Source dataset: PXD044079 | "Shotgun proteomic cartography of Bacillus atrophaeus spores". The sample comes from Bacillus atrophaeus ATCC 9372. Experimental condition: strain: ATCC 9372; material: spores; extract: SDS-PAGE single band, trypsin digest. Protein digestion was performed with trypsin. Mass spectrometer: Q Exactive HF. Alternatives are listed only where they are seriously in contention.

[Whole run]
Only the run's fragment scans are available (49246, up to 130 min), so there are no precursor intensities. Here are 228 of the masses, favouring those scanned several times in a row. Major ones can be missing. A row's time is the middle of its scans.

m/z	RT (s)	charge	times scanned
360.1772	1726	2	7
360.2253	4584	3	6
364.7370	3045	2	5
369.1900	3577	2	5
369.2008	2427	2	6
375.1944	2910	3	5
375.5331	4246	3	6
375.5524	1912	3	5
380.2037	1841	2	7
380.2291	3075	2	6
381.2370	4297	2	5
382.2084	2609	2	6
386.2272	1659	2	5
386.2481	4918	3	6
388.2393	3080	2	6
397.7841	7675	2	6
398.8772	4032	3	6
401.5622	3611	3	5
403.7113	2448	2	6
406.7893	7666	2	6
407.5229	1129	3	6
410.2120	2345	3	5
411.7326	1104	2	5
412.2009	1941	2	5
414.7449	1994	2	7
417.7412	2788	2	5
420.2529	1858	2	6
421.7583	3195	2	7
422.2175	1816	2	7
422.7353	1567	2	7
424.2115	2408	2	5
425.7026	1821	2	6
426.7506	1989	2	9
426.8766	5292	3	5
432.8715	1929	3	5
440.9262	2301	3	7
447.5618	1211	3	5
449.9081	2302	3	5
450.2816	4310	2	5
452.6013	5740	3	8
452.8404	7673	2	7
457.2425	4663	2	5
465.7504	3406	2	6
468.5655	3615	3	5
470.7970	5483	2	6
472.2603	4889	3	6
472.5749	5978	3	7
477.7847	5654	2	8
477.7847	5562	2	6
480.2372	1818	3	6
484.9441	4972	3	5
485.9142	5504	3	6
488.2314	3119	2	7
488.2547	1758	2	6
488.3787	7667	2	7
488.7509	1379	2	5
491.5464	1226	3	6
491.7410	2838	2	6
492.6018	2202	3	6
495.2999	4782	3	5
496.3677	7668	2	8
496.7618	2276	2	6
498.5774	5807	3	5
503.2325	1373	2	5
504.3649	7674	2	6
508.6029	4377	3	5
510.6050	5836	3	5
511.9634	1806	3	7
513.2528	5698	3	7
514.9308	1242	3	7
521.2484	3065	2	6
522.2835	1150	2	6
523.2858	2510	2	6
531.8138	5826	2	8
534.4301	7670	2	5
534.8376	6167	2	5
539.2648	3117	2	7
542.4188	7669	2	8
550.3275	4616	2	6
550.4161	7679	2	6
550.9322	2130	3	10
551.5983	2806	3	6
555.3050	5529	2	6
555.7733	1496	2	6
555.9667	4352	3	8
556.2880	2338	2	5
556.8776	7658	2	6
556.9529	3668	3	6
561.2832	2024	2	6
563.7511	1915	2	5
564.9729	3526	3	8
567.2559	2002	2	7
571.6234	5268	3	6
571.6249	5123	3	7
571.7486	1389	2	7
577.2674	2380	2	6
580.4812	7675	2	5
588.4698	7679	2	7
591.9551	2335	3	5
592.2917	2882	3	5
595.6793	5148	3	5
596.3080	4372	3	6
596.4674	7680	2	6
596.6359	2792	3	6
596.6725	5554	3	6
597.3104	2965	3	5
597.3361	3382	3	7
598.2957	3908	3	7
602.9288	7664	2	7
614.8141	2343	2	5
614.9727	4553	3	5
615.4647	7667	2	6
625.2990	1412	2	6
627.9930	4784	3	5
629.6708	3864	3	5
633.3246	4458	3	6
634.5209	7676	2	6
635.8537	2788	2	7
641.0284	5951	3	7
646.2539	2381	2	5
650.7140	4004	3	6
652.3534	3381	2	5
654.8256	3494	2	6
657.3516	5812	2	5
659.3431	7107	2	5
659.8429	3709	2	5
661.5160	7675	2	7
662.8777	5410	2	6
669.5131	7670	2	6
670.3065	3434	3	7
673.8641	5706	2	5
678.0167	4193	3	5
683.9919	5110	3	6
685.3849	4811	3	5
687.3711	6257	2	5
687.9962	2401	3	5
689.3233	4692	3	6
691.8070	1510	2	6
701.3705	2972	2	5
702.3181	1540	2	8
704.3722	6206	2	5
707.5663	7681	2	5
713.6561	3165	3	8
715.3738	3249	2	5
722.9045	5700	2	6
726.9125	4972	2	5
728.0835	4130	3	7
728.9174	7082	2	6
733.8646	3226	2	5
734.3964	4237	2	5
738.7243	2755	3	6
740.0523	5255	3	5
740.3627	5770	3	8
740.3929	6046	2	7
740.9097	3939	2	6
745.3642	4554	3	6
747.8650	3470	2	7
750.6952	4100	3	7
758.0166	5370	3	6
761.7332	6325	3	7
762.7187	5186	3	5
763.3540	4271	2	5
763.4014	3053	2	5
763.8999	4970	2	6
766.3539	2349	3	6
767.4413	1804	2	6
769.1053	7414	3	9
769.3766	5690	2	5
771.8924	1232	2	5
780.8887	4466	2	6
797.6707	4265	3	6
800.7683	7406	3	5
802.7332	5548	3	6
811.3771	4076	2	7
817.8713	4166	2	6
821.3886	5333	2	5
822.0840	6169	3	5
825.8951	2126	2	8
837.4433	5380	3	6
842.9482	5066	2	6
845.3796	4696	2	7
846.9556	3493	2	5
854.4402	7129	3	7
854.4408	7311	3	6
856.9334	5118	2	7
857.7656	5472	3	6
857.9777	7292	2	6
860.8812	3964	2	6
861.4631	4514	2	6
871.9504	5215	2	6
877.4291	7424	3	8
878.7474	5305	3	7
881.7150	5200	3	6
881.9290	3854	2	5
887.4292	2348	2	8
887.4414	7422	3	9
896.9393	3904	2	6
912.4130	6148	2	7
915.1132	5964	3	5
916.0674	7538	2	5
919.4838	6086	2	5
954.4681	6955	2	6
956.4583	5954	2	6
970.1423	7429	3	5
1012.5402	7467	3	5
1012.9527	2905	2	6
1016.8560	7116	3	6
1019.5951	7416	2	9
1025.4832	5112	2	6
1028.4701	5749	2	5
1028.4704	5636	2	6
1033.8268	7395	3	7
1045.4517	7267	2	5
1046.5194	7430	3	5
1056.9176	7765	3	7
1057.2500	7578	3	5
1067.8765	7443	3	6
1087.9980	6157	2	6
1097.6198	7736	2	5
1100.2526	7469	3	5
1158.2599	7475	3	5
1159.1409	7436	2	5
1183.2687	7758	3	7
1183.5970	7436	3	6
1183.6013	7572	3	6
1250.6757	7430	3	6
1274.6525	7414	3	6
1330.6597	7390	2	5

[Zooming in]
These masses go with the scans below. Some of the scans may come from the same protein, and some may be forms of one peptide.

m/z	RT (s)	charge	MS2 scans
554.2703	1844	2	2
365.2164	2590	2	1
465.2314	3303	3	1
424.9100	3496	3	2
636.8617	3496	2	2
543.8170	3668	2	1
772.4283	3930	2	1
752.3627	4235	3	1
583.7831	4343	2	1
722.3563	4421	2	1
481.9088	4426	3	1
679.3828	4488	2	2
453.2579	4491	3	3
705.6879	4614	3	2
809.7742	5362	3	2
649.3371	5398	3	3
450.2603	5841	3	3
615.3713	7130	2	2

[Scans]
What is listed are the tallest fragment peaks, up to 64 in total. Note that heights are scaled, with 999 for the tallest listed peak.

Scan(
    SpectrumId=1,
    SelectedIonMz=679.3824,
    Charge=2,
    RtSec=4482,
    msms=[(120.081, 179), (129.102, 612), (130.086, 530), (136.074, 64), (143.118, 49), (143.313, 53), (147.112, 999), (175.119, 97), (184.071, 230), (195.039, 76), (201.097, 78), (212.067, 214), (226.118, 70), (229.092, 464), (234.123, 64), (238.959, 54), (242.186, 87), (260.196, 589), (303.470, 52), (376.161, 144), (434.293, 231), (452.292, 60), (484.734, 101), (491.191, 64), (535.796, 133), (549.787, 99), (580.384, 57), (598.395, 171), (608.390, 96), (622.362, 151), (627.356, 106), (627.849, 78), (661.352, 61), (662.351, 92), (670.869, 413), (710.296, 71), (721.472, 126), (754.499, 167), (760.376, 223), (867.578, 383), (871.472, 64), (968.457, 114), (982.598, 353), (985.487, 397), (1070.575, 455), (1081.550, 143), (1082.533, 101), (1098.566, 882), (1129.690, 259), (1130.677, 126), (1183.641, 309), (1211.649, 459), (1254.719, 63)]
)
Assignments:
ion	m/z
y1+ +K	147.112
y2+ +I	260.196
y6+	598.395
y7+ +R	754.499
y8+ +L	867.578
y8++	434.293
y9+ +D	982.598
y10+ +F	1129.690
y11++ +N	622.362
b2+ +NN	229.092
b3+ +F	376.161
b4+ +D	491.191
b6+ +LR	760.376
b9+ +PAG	985.487
b10+ +I	1098.566
b10++	549.787
b11+ +I	1211.649
y1-H2O+	129.102
y1-NH3+	130.086
y2-H2O+	242.186
b2-NH3+	212.067
b9-NH3+	968.457
b9-NH3++	484.734
b10-NH3+	1081.550
a2+	201.097
a10+	1070.575
parent-NH3++	670.869
int(PAG)	226.118
imm. F	120.081
Call: NNFDLRPAGIIK
ID confidence: 99%
From: S-adenosylmethionine synthase (metK, A0ABM5M0D9)

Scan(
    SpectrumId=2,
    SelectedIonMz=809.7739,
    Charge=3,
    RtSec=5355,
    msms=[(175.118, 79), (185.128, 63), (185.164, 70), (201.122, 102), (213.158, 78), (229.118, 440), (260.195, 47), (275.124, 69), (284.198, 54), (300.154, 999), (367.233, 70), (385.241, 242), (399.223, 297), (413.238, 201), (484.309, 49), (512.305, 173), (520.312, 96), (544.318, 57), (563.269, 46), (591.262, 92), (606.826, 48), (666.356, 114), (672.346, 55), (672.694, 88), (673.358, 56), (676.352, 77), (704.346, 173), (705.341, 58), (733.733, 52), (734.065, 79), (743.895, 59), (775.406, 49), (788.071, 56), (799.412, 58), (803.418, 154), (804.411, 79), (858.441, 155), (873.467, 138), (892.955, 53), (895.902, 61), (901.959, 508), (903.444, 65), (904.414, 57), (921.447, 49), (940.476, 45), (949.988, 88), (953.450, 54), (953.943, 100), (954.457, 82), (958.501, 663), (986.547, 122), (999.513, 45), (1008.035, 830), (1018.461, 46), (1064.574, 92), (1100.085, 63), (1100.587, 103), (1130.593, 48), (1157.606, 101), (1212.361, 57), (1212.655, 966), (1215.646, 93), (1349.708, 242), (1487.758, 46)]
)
Assignments:
ion	m/z
y1+ +R	175.118
y4+ +QIQ	544.318
y5+ +E	673.358
y7+ +SL	873.467
y10+ +PEI	1212.655
y10++	606.826
y11+ +H	1349.708
y12++ +H	743.895
y14++ +TQ	858.441
y15++ +S	901.959
y16++ +I	958.501
y17++ +V	1008.035
y18++ +I	1064.574
y19++ +A	1100.085
y19+++	733.733
y20++ +D	1157.606
b2+ +ID	229.118
b3+ +A	300.154
b4+ +I	413.238
b5+ +V	512.305
b11+	1215.646
y11-H2O++	666.356
y13-NH3++	799.412
y15-H2O++	892.955
y16-NH3++	949.988
y17-NH3++	999.513
a2+	201.122
a4+	385.241
a5+	484.309
int(AI)	185.128
int(IV-CO)	185.164
int(IV)	213.158
int(HH)	275.124
int(AIV)	284.198
int(DAIV)	399.223
y19+++ isotope	734.065
y19++ isotope	1100.587
Call: IDAIVISTQHHPEISLEQIQR
ID confidence: 99%
From: S-adenosylmethionine synthase (metK, A0ABM5M0D9)

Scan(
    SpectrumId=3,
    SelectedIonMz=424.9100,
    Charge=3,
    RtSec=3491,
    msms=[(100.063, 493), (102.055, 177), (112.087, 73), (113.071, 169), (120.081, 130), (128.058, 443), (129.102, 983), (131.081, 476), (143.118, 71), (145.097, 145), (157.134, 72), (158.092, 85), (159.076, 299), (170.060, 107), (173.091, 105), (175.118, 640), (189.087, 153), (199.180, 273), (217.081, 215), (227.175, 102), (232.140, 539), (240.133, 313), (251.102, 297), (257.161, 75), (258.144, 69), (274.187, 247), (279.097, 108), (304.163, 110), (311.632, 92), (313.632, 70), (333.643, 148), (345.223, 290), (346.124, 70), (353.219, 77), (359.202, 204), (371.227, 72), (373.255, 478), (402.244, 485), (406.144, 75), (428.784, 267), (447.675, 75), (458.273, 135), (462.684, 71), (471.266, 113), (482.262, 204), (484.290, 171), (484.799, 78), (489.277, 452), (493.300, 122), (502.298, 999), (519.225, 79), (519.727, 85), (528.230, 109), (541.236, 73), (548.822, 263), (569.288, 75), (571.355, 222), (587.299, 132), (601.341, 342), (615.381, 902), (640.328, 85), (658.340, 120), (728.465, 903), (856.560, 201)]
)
Assignments:
ion	m/z
y1+ +R	175.118
y2+ +V	274.187
y3+ +V	373.255
y4+ +E	502.298
y5+ +I	615.381
y6+ +L	728.465
y7+ +K	856.560
y7++	428.784
y8++ +E	493.300
y10++ +SE	601.341
b2+ +AS	159.076
b6+	658.340
y1-NH3+	158.092
y2-NH3+	257.161
y4-H2O+	484.290
y9-H2O++	548.822
b5-NH3+	528.230
b6-H2O+	640.328
a2+	131.081
int(SE-CO)	189.087
int(LI-CO)	199.180
int(SE)	217.081
int(LI)	227.175
int(EK-H2O)	240.133
int(EK)	258.144
int(SEE)	346.124
int(EKL-H2O)	353.219
int(EKL)	371.227
imm. E	102.055
imm. R-NH3	112.087
Call: ASEEKLIEVVR
ID confidence: 99%
From: S-adenosylmethionine synthase (metK, A0ABM5M0D9)

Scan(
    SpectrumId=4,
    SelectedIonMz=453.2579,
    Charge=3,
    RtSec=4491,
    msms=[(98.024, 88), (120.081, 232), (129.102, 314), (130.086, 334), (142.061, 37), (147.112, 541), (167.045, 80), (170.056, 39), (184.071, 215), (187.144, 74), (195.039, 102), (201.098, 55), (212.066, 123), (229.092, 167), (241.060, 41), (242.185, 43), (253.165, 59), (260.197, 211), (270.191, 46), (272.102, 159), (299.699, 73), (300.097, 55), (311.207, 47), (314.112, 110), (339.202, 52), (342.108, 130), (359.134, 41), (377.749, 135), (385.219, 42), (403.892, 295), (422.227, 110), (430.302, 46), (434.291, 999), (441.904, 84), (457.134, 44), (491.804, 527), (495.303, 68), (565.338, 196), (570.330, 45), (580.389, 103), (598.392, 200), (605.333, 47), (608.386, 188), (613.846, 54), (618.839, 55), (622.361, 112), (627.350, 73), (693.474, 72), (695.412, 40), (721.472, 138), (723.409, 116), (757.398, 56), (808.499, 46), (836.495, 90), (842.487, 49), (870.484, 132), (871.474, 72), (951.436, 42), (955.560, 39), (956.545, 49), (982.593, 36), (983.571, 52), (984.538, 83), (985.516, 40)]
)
The same neutral mass as scan 1, at another charge and at about the same time. Shared peaks include scan 1's b2+, y1+, y2+, y6+, y8++, y9+ and y11++.
Assignments:
ion	m/z
y1+ +K	147.112
y2+ +I	260.197
y3++ +I	187.144
y4+ +G	430.302
y6+ +PA	598.392
y6++	299.699
y7++ +R	377.749
y8++ +L	434.291
y9+ +D	982.593
y9++	491.804
y10++ +F	565.338
y11++ +N	622.361
b2+ +NN	229.092
y1-H2O+	129.102
y1-NH3+	130.086
y2-H2O+	242.185
y11-NH3++	613.846
b2-NH3+	212.066
b3-NH3+	359.134
a2+	201.098
int(LR)	270.191
int(PAGI)	339.202
int(DLR)	385.219
imm. F	120.081
Call: NNFDLRPAGIIK
ID confidence: 99%
From: S-adenosylmethionine synthase (metK, A0ABM5M0D9)

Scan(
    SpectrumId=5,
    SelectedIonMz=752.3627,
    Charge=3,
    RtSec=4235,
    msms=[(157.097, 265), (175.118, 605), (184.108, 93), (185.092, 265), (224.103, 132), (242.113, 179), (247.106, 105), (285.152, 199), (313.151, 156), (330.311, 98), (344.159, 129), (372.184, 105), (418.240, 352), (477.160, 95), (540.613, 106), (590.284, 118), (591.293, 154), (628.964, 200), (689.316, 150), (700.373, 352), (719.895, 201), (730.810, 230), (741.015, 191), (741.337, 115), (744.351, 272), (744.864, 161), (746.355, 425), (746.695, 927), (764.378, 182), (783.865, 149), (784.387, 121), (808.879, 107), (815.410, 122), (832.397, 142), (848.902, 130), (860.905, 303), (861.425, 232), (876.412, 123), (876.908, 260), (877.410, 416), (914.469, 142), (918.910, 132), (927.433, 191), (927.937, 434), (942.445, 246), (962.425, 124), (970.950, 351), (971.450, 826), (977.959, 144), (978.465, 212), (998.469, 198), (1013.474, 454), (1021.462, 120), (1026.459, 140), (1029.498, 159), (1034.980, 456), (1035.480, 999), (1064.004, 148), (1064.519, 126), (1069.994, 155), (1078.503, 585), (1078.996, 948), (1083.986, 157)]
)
Assignments:
ion	m/z
y1+ +R	175.118
y5+	700.373
y6+ +D	815.410
y7+ +V	914.469
y8+ +D	1029.498
y13++	832.397
y14++ +G	860.905
y15++ +Y	942.445
y16++ +A	977.959
y17++ +A	1013.474
y18++ +T	1064.004
b4+	372.184
b8+	876.412
parent-H2O+++	746.355
parent-NH3+++	746.695
y16++ isotope	978.465
Call: QTAAYGHFGRHDVDLPWER
ID confidence: 99%
From: S-adenosylmethionine synthase (metK, A0ABM5M0D9)

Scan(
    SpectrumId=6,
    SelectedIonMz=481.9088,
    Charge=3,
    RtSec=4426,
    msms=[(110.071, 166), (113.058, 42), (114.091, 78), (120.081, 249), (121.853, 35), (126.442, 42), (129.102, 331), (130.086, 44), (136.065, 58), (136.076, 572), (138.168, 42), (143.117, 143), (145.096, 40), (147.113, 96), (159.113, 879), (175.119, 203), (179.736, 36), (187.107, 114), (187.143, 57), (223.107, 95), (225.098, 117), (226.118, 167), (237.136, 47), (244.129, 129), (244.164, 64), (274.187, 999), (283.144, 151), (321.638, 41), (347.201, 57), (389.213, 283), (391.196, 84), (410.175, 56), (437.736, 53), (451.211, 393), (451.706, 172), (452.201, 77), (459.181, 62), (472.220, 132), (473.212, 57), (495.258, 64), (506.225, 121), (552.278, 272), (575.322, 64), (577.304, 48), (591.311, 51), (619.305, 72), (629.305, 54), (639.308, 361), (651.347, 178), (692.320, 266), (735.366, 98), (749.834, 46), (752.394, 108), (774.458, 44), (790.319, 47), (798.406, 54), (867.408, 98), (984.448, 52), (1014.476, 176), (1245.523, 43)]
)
Assignments:
ion	m/z
y1+ +R	175.119
y2+ +V	274.187
y3+ +D	389.213
y4+ +Y	552.278
y5+ +S	639.308
y6+ +L	752.394
y7+ +D	867.408
y8+ +F	1014.476
y10++ +DK	629.305
b2+ +SV	187.107
b5+ +DKF	577.304
b6+ +D	692.320
y6-NH3+	735.366
a2+	159.113
int(DK)	244.129
int(DKF)	391.196
int(DKFD)	506.225
imm. F	120.081
imm. Y	136.076
Call: SVDKFDLSYDVR
ID confidence: 99%
From: RNA polymerase sigma factor (BATR1942_10005, A0ABN3ZBG1)

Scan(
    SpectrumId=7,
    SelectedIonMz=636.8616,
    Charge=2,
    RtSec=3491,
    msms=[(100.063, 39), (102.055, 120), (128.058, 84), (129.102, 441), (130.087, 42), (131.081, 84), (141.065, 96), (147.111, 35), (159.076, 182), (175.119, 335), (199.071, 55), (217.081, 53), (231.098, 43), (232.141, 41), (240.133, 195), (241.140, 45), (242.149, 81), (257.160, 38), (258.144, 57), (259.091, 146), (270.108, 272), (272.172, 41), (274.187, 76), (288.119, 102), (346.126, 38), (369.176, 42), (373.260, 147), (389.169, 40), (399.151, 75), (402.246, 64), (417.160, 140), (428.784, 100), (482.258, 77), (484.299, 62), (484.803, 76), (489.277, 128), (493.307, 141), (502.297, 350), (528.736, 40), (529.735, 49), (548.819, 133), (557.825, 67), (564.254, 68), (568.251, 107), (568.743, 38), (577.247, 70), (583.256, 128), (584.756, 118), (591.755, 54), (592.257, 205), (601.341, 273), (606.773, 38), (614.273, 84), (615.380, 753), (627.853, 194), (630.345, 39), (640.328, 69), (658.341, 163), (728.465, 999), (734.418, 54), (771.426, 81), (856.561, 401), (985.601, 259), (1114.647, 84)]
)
Same neutral mass as scan 3, in a different charge state and at about the same time. Shared peaks include scan 3's y2+, y4+, y5+, y6+, y7+, y7++, y8++ and y10++.
Assignments:
ion	m/z
y1+ +R	175.119
y2+ +V	274.187
y4+ +EV	502.297
y5+ +I	615.380
y6+ +L	728.465
y7+ +K	856.561
y7++	428.784
y8+ +E	985.601
y8++	493.307
y9+ +E	1114.647
y9++	557.825
y10++ +S	601.341
b2+ +AS	159.076
b3+ +E	288.119
b4+ +E	417.160
b6+ +KL	658.341
b7+ +I	771.426
y2-NH3+	257.160
y8-H2O++	484.299
y9-H2O++	548.819
b2-H2O+	141.065
b3-H2O+	270.108
b4-H2O+	399.151
b6-H2O+	640.328
a2+	131.081
a4+	389.169
a6+	630.345
parent-H2O++	627.853
int(SE-H2O)	199.071
int(SE)	217.081
int(EE-CO)	231.098
int(EK-H2O)	240.133
int(EK)	258.144
int(EE)	259.091
int(SEE)	346.126
imm. E	102.055
y8-H2O++ isotope	484.803
Call: ASEEKLIEVVR
ID confidence: 99%
From: S-adenosylmethionine synthase (metK, A0ABM5M0D9)

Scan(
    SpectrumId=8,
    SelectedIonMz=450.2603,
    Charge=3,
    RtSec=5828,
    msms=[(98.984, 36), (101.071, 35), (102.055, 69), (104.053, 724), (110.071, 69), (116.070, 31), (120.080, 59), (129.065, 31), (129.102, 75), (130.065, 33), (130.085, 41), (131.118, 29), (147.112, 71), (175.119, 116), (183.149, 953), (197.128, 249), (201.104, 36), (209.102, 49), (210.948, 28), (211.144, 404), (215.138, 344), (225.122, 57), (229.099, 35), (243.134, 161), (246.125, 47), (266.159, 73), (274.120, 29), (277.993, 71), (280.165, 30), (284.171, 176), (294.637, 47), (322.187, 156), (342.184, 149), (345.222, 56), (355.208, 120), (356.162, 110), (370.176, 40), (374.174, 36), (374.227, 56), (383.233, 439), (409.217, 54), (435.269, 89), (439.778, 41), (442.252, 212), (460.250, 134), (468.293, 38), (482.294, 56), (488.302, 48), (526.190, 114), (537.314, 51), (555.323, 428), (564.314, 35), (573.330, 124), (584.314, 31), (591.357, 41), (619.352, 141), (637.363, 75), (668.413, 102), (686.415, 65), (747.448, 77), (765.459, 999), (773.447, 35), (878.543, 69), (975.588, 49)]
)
Assignments:
ion	m/z
y1+ +K	147.112
y2+ +H	284.171
y3+ +A	355.208
y4+ +L	468.293
y5+ +S	555.323
y6+ +I	668.413
y7+ +P	765.459
y7++	383.233
y8+ +L	878.543
y8++	439.778
y9+ +P	975.588
y9++	488.302
b2+ +EL	243.134
b3+ +M	374.174
b5+ +PL	584.314
y1-H2O+	129.102
y1-NH3+	130.085
y2-H2O+	266.159
y5-H2O+	537.314
y7-H2O+	747.448
y7-H2O++	374.227
b2-H2O+	225.122
b3-H2O+	356.162
a1+	102.055
a2+	215.138
int(PL-CO)	183.149
int(MP-CO)	201.104
int(AH)	209.102
int(PL)	211.144
int(MP)	229.099
int(LAH)	322.187
int(LMP)	342.184
int(SLAH)	409.217
int(PISLA)	482.294
int(PISLAH)	619.352
imm. M	104.053
imm. H	110.071
Call: ELMPLPISLAHK
ID confidence: 99%
From: S-adenosylmethionine synthase (metK, A0ABM5M0D9)

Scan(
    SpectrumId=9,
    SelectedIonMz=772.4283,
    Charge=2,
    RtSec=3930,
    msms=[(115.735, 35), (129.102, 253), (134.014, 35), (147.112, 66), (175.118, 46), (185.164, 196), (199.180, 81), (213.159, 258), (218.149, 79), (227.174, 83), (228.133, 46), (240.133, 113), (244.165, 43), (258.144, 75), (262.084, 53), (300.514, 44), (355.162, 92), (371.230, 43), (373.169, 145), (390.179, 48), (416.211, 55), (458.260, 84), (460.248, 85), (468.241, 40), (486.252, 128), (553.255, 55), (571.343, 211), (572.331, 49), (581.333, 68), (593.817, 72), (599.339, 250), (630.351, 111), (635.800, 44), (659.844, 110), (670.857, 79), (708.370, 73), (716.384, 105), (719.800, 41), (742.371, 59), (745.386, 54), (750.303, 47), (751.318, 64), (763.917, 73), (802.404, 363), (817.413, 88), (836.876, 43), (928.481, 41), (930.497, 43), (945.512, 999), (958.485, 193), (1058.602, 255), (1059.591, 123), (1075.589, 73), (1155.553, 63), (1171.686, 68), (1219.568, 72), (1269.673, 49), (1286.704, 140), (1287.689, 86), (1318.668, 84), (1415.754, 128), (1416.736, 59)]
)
Assignments:
ion	m/z
y1+ +K	147.112
y4+ +PDG	416.211
y8+	945.512
y9+ +L	1058.602
y10+ +I	1171.686
y11+ +D	1286.704
y12+ +E	1415.754
y12++	708.370
b2+ +KE	258.144
b3+ +D	373.169
b4+ +I	486.252
b5+ +L	599.339
b11++	670.857
y1-H2O+	129.102
y8-NH3+	928.481
y11-NH3+	1269.673
b2-H2O+	240.133
b3-H2O+	355.162
b4-H2O+	468.241
b5-H2O+	581.333
a4+	458.260
a5+	571.343
parent-NH3++	763.917
int(IL-CO)	199.180
int(IL)	227.174
Call: KEDILPYLRPDGK
ID confidence: 99%
From: S-adenosylmethionine synthase (metK, A0ABM5M0D9)

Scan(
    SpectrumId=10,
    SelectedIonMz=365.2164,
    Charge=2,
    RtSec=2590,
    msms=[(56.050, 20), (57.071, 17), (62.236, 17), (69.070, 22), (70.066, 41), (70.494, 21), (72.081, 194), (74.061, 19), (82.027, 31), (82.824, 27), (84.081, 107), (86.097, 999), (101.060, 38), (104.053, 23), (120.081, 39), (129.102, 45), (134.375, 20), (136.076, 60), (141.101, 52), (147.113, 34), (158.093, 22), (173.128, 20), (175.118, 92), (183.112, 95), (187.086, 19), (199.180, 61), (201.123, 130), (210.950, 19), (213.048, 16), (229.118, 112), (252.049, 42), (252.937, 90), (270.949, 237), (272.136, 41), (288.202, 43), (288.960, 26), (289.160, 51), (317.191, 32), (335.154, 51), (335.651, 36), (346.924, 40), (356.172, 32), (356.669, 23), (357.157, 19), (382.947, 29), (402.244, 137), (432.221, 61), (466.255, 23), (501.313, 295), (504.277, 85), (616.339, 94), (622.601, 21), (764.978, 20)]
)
Assignments:
ion	m/z
y1+ +R	175.118
y5+	501.313
y6+ +D	616.339
b2+ +ID	229.118
y1-NH3+	158.093
a2+	201.123
imm. V	72.081
imm. L/I	86.097
Call: IDLGVGR
ID confidence: 75%
From: Monooxygenase (BATR1942_20070, A0ABM5M4G0), if the peptide is right

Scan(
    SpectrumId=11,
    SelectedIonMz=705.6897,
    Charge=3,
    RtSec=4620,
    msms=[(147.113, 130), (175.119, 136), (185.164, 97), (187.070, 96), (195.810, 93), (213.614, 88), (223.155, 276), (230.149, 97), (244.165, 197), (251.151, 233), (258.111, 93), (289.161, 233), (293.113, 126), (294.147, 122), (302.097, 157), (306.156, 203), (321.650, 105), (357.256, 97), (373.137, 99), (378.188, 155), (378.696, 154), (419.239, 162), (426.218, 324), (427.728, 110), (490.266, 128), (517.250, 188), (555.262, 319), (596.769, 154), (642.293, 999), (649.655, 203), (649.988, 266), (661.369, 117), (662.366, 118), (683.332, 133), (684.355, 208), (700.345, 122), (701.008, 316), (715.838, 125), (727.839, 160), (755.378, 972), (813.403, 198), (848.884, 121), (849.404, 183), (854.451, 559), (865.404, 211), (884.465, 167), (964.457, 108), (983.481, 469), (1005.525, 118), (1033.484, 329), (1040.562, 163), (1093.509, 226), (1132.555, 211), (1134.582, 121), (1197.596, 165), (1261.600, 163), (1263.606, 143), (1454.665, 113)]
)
Assignments:
ion	m/z
y1+ +R	175.119
y3+ +GG	289.161
y4+ +H	426.218
y4++	213.614
y5+ +E	555.262
y6+ +S	642.293
y6++	321.650
y7+ +L	755.378
y7++	378.188
y8+ +V	854.451
y8++	427.728
y9+ +E	983.481
y11+ +DV	1197.596
y14+ +AGE	1454.665
y14++	727.839
y18+++	649.655
b3+ +APH	306.156
b4+ +I	419.239
b6+ +LE	661.369
b10+	1033.484
b10++	517.250
b11+ +V	1132.555
b12+ +E	1261.600
y13-H2O++	683.332
int(GE)	187.070
int(HI-CO)	223.155
int(HI)	251.151
int(GED)	302.097
int(AGED)	373.137
y18+++ isotope	649.988
Call: APHILEAGEDVEVLSEHGGR
ID confidence: 99%
From: Pyridoxal 5'-phosphate synthase subunit PdxT (pdxT, A0ABN3ZGK7)

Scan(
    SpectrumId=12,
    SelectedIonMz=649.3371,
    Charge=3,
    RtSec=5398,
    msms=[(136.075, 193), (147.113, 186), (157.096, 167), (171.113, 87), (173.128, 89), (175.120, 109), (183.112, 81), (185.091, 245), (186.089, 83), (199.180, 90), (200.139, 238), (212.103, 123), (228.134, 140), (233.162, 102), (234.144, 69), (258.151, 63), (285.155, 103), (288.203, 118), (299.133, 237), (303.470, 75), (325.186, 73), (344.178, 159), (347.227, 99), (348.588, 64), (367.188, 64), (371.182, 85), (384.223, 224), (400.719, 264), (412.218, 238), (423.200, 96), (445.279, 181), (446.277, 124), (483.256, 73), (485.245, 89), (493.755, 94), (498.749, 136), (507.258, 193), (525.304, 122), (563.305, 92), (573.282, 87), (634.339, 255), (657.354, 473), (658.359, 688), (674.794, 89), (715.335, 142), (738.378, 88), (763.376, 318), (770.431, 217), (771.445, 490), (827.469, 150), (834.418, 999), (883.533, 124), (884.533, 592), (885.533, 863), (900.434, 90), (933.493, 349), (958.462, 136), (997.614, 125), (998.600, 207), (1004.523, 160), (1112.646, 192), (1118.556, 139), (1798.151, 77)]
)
Assignments:
ion	m/z
y1+ +K	147.113
y2+ +S	234.144
y3+ +L	347.227
y5+ +SE	563.305
y6+ +A	634.339
y7+ +E	763.376
y8+ +A	834.418
y9+ +V	933.493
y10+ +A	1004.523
y11+ +N	1118.556
b6+	715.335
b9++ +INA	507.258
b17++	900.434
y10-H2O++	493.755
b9-NH3++	498.749
int(NAV)	285.155
Call: M[Oxidation]NKTE[Dehydrated]LINAVAEASELSK
ID confidence: 45%
Other contenders: M[Oxidation]NKT[Dehydrated]ELINAVAEASELSK (confidence 35%)
These differ only in where the modification sits.
From: Non-specific DNA-binding protein HBsu signal recognition particle-like (SRP) component (BATR1942_09265, A0ABM5LYH2)

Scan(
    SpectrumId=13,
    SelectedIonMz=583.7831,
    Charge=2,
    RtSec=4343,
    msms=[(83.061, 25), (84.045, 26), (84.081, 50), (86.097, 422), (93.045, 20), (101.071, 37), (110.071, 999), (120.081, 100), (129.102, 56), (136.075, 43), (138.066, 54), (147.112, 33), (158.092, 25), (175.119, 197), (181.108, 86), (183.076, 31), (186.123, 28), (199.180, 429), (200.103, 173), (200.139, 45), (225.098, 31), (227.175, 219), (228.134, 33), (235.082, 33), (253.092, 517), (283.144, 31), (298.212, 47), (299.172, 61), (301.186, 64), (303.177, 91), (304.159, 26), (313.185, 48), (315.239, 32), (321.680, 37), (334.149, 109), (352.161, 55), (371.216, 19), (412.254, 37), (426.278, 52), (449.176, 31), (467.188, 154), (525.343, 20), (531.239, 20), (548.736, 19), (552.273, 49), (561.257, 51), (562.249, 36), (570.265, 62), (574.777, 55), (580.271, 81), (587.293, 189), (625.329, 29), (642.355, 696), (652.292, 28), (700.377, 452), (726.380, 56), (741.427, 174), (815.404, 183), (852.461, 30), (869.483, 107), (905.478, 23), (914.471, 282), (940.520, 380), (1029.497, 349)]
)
Relative to scan 5, this peptide measures about 1088.51 Da lighter. Recurring here: scan 5's y1+, y5+, y6+, y7+ and y8+.
Assignments:
ion	m/z
y1+ +R	175.119
y2+ +E	304.159
y4+ +PW	587.293
y5+ +L	700.377
y6+ +D	815.404
y7+ +V	914.471
y8+ +D	1029.497
b2+ +HD	253.092
b3+ +V	352.161
b4+ +D	467.188
b5+ +L	580.271
y1-NH3+	158.092
y4-NH3+	570.265
b2-H2O+	235.082
b3-H2O+	334.149
b4-H2O+	449.176
a2+	225.098
a5+	552.273
parent-H2O++	574.777
imm. E-H2O	84.045
imm. L/I	86.097
imm. H	110.071
Call: HDVDLPWER
ID confidence: 99%
From: S-adenosylmethionine synthase (metK, A0ABM5M0D9)

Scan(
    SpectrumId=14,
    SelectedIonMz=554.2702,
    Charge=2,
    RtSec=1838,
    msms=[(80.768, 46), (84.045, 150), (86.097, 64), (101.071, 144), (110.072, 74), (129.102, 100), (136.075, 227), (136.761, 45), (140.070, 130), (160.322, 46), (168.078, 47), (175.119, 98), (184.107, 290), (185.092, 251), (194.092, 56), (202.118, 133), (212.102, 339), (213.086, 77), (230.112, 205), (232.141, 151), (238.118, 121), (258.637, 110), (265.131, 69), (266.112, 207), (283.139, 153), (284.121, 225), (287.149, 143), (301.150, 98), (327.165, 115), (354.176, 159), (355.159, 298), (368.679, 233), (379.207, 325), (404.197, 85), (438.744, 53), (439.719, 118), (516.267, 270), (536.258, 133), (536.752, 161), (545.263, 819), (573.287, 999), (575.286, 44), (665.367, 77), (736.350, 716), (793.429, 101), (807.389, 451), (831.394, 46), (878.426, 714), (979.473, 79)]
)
Compared with scan 5, the neutral mass is about 1147.54 Da lighter. The peaks in common include that scan's y1+. Moved by the same mass, divided by the ion's charge: scan 5's y15++ to 368.679 (y6++ here), y16++ to 404.197 (y7++ here).
Assignments:
ion	m/z
y1+ +R	175.119
y2+ +G	232.141
y3+ +F	379.207
y4+ +H	516.267
y5+ +G	573.287
y5++	287.149
y6+ +Y	736.350
y6++	368.679
y7+ +A	807.389
y7++	404.197
y8+ +A	878.426
y8++	439.719
y9+ +T	979.473
b2+ +QT	230.112
b3+ +A	301.150
b2-H2O+	212.102
b2-NH3+	213.086
b3-H2O+	283.139
b3-NH3+	284.121
b4-H2O+	354.176
b4-NH3+	355.159
a1+	101.071
a2+	202.118
parent-H2O++	545.263
imm. Q-NH3	84.045
imm. H	110.072
imm. Y	136.075
Call: QTAAYGHFGR
ID confidence: 99%
From: S-adenosylmethionine synthase (metK, A0ABM5M0D9)

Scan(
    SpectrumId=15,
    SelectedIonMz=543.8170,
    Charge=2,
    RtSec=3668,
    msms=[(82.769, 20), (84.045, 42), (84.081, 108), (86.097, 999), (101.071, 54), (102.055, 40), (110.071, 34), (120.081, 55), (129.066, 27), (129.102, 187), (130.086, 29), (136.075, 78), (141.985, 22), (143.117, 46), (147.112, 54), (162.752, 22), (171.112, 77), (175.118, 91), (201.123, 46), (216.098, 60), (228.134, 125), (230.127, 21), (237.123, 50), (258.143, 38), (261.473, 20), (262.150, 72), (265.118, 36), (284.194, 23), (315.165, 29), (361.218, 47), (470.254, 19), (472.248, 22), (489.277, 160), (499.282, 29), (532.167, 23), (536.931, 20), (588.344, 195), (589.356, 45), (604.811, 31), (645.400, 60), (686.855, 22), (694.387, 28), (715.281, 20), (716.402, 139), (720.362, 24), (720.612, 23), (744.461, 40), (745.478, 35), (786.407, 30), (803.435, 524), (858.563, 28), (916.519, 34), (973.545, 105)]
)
Assignments:
ion	m/z
y1+ +R	175.118
y2+ +S	262.150
y3+ +V	361.218
y4+ +Q	489.277
y5+ +V	588.344
y6+ +Q	716.402
y7+ +S	803.435
y8+ +I	916.519
y9+ +G	973.545
b2+ +LG	171.112
b3+ +I	284.194
b5+ +SQ	499.282
y4-NH3+	472.248
y7-NH3+	786.407
a2+	143.117
int(IS)	201.123
int(SQ)	216.098
int(QV)	228.134
int(GIS)	258.143
int(SQV)	315.165
imm. Q-NH3	84.045
imm. L/I	86.097
imm. Q	101.071
Call: LGISQVQVSR
ID confidence: 99%
From: RNA polymerase sigma factor (BATR1942_10005, A0ABN3ZBG1)

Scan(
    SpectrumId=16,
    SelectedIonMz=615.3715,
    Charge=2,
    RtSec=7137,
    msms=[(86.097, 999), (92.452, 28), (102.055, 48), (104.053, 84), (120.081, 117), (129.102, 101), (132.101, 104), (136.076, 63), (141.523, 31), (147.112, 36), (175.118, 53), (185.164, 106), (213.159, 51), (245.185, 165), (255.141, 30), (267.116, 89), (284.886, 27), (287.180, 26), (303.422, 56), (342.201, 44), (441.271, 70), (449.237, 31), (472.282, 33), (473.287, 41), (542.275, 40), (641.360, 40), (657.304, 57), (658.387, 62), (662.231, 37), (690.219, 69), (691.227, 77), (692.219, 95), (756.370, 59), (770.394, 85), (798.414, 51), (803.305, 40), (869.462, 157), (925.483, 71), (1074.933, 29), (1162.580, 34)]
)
Assignments: no assignments
Call: unidentified

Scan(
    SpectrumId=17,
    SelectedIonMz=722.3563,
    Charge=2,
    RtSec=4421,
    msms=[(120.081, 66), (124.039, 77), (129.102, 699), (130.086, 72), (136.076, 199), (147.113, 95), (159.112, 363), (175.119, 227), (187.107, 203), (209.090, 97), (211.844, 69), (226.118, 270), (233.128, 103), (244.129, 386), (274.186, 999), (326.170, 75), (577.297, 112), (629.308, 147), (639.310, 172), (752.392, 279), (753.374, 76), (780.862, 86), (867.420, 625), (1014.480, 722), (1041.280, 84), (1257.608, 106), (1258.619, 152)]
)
Same neutral mass as scan 6, at another charge and at about the same time. Recurring here: scan 6's b5+, y1+, y2+, y5+, y6+, y7+, y8+ and y10++.
Assignments:
ion	m/z
y1+ +R	175.119
y2+ +V	274.186
y5+ +SYD	639.310
y6+ +L	752.392
y7+ +D	867.420
y8+ +F	1014.480
y10+ +DK	1257.608
y10++	629.308
b2+ +SV	187.107
b5+ +DKF	577.297
a2+	159.112
int(DK)	244.129
imm. F	120.081
imm. Y	136.076
y10+ isotope	1258.619
Call: SVDKFDLSYDVR
ID confidence: 99%
From: RNA polymerase sigma factor (BATR1942_10005, A0ABN3ZBG1)

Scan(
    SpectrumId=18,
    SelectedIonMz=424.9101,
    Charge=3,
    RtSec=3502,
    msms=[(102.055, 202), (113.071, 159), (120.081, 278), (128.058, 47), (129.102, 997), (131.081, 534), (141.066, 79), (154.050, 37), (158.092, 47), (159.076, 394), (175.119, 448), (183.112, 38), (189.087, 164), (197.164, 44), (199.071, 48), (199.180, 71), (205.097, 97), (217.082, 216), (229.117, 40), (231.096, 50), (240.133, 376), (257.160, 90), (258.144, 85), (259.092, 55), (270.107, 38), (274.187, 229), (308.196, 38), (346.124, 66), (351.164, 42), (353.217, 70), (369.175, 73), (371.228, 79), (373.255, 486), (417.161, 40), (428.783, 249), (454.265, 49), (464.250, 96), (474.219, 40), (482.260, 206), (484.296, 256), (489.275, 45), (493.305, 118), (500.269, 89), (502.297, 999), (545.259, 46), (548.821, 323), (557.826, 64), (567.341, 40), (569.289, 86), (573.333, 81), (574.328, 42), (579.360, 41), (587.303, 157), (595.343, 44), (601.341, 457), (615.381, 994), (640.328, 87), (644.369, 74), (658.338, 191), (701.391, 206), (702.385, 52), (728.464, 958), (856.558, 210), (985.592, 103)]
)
Same neutral mass as scan 7, at another charge and at about the same time. The peaks in common include scan 7's y5+, y6+, y7+, y7++, y8+, y8++, y9++ and y10++.
Assignments:
ion	m/z
y1+ +R	175.119
y2+ +V	274.187
y3+ +V	373.255
y4+ +E	502.297
y5+ +I	615.381
y5++	308.196
y6+ +L	728.464
y7+ +K	856.558
y7++	428.783
y8+ +E	985.592
y8++	493.305
y9++ +E	557.826
y10++ +S	601.341
b2+ +AS	159.076
b4+ +EE	417.161
b5+ +K	545.259
b6+ +L	658.338
b9++ +IEV	500.269
y1-NH3+	158.092
y2-NH3+	257.160
y9-H2O++	548.821
b2-H2O+	141.066
b3-H2O+	270.107
b6-H2O+	640.328
a2+	131.081
int(SE-CO)	189.087
int(SE-H2O)	199.071
int(SE)	217.082
int(EV)	229.117
int(EE-CO)	231.096
int(EK-H2O)	240.133
int(EK)	258.144
int(EE)	259.092
int(SEE)	346.124
int(EKL-H2O)	353.217
int(EKL)	371.228
int(SEEK)	474.219
imm. E	102.055
Call: ASEEKLIEVVR
ID confidence: 99%
From: S-adenosylmethionine synthase (metK, A0ABM5M0D9)

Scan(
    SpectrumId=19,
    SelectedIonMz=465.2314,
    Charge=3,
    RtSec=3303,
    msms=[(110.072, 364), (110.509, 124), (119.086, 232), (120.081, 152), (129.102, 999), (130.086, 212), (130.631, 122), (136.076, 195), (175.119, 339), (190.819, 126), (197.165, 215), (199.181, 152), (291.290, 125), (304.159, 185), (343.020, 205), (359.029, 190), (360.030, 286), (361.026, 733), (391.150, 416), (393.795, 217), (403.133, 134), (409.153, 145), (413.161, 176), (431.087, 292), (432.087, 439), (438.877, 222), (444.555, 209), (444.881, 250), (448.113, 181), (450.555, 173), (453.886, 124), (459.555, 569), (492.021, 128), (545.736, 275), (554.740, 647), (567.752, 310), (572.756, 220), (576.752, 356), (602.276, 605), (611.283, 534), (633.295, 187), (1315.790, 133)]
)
Assignments:
ion	m/z
y1+ +R	175.119
y10++	576.752
y11++ +I	633.295
b5++	304.159
y10-H2O++	567.752
parent-NH3+++	459.555
imm. Y	136.076
Call: KIIVDTYGGYAR + a calcium ion in place of two protons (+37.947 Da) (site open)
ID confidence: 40%
From: S-adenosylmethionine synthase (metK, A0ABM5M0D9), if the peptide is right

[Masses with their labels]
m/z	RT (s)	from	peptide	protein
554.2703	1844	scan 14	QTAAYGHFGR	metK
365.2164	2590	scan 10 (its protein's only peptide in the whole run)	IDLGVGR (uncertain)	Monooxygenase (A0ABM5M4G0), if the peptide is right (rests on one peptide)
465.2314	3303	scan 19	KIIVDTYGGYAR + a calcium ion in place of two protons (+37.947 Da) (site open) (only a guess)	metK, if the peptide is right
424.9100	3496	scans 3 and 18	ASEEKLIEVVR	metK
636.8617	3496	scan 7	ASEEKLIEVVR	metK
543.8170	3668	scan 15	LGISQVQVSR	RNA polymerase sigma factor (A0ABN3ZBG1)
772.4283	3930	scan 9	KEDILPYLRPDGK	metK
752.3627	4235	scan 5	QTAAYGHFGRHDVDLPWER	metK
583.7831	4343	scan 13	HDVDLPWER	metK
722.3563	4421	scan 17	SVDKFDLSYDVR	RNA polymerase sigma factor (A0ABN3ZBG1)
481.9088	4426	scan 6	SVDKFDLSYDVR	RNA polymerase sigma factor (A0ABN3ZBG1)
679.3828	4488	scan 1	NNFDLRPAGIIK	metK
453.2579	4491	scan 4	NNFDLRPAGIIK	metK
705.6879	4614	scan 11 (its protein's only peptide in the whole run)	APHILEAGEDVEVLSEHGGR	pdxT (rests on one peptide)
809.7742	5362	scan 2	IDAIVISTQHHPEISLEQIQR	metK
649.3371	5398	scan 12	M[Oxidation]NKTE[Dehydrated]LINAVAEASELSK (site uncertain)	Non-specific DNA-binding protein HBsu signal recognition particle-like (SRP) component (A0ABM5LYH2)
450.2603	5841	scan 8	ELMPLPISLAHK	metK
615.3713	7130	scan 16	unlabelled	-

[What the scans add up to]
- Scans 1, 2, 3, 4, 5, 7, 8, 9, 13, 14 and 18: 8 peptides of S-adenosylmethionine synthase (metK, A0ABM5M0D9). These scans cover residues 146-157, 167-179, 195-215, 335-357 and 368-386 of its 400 residues. Scan 19 may belong here too.
- Scans 6, 15 and 17: 2 peptides of RNA polymerase sigma factor (BATR1942_10005, A0ABN3ZBG1). These scans cover residues 73-84 and 228-237 of its 255 residues.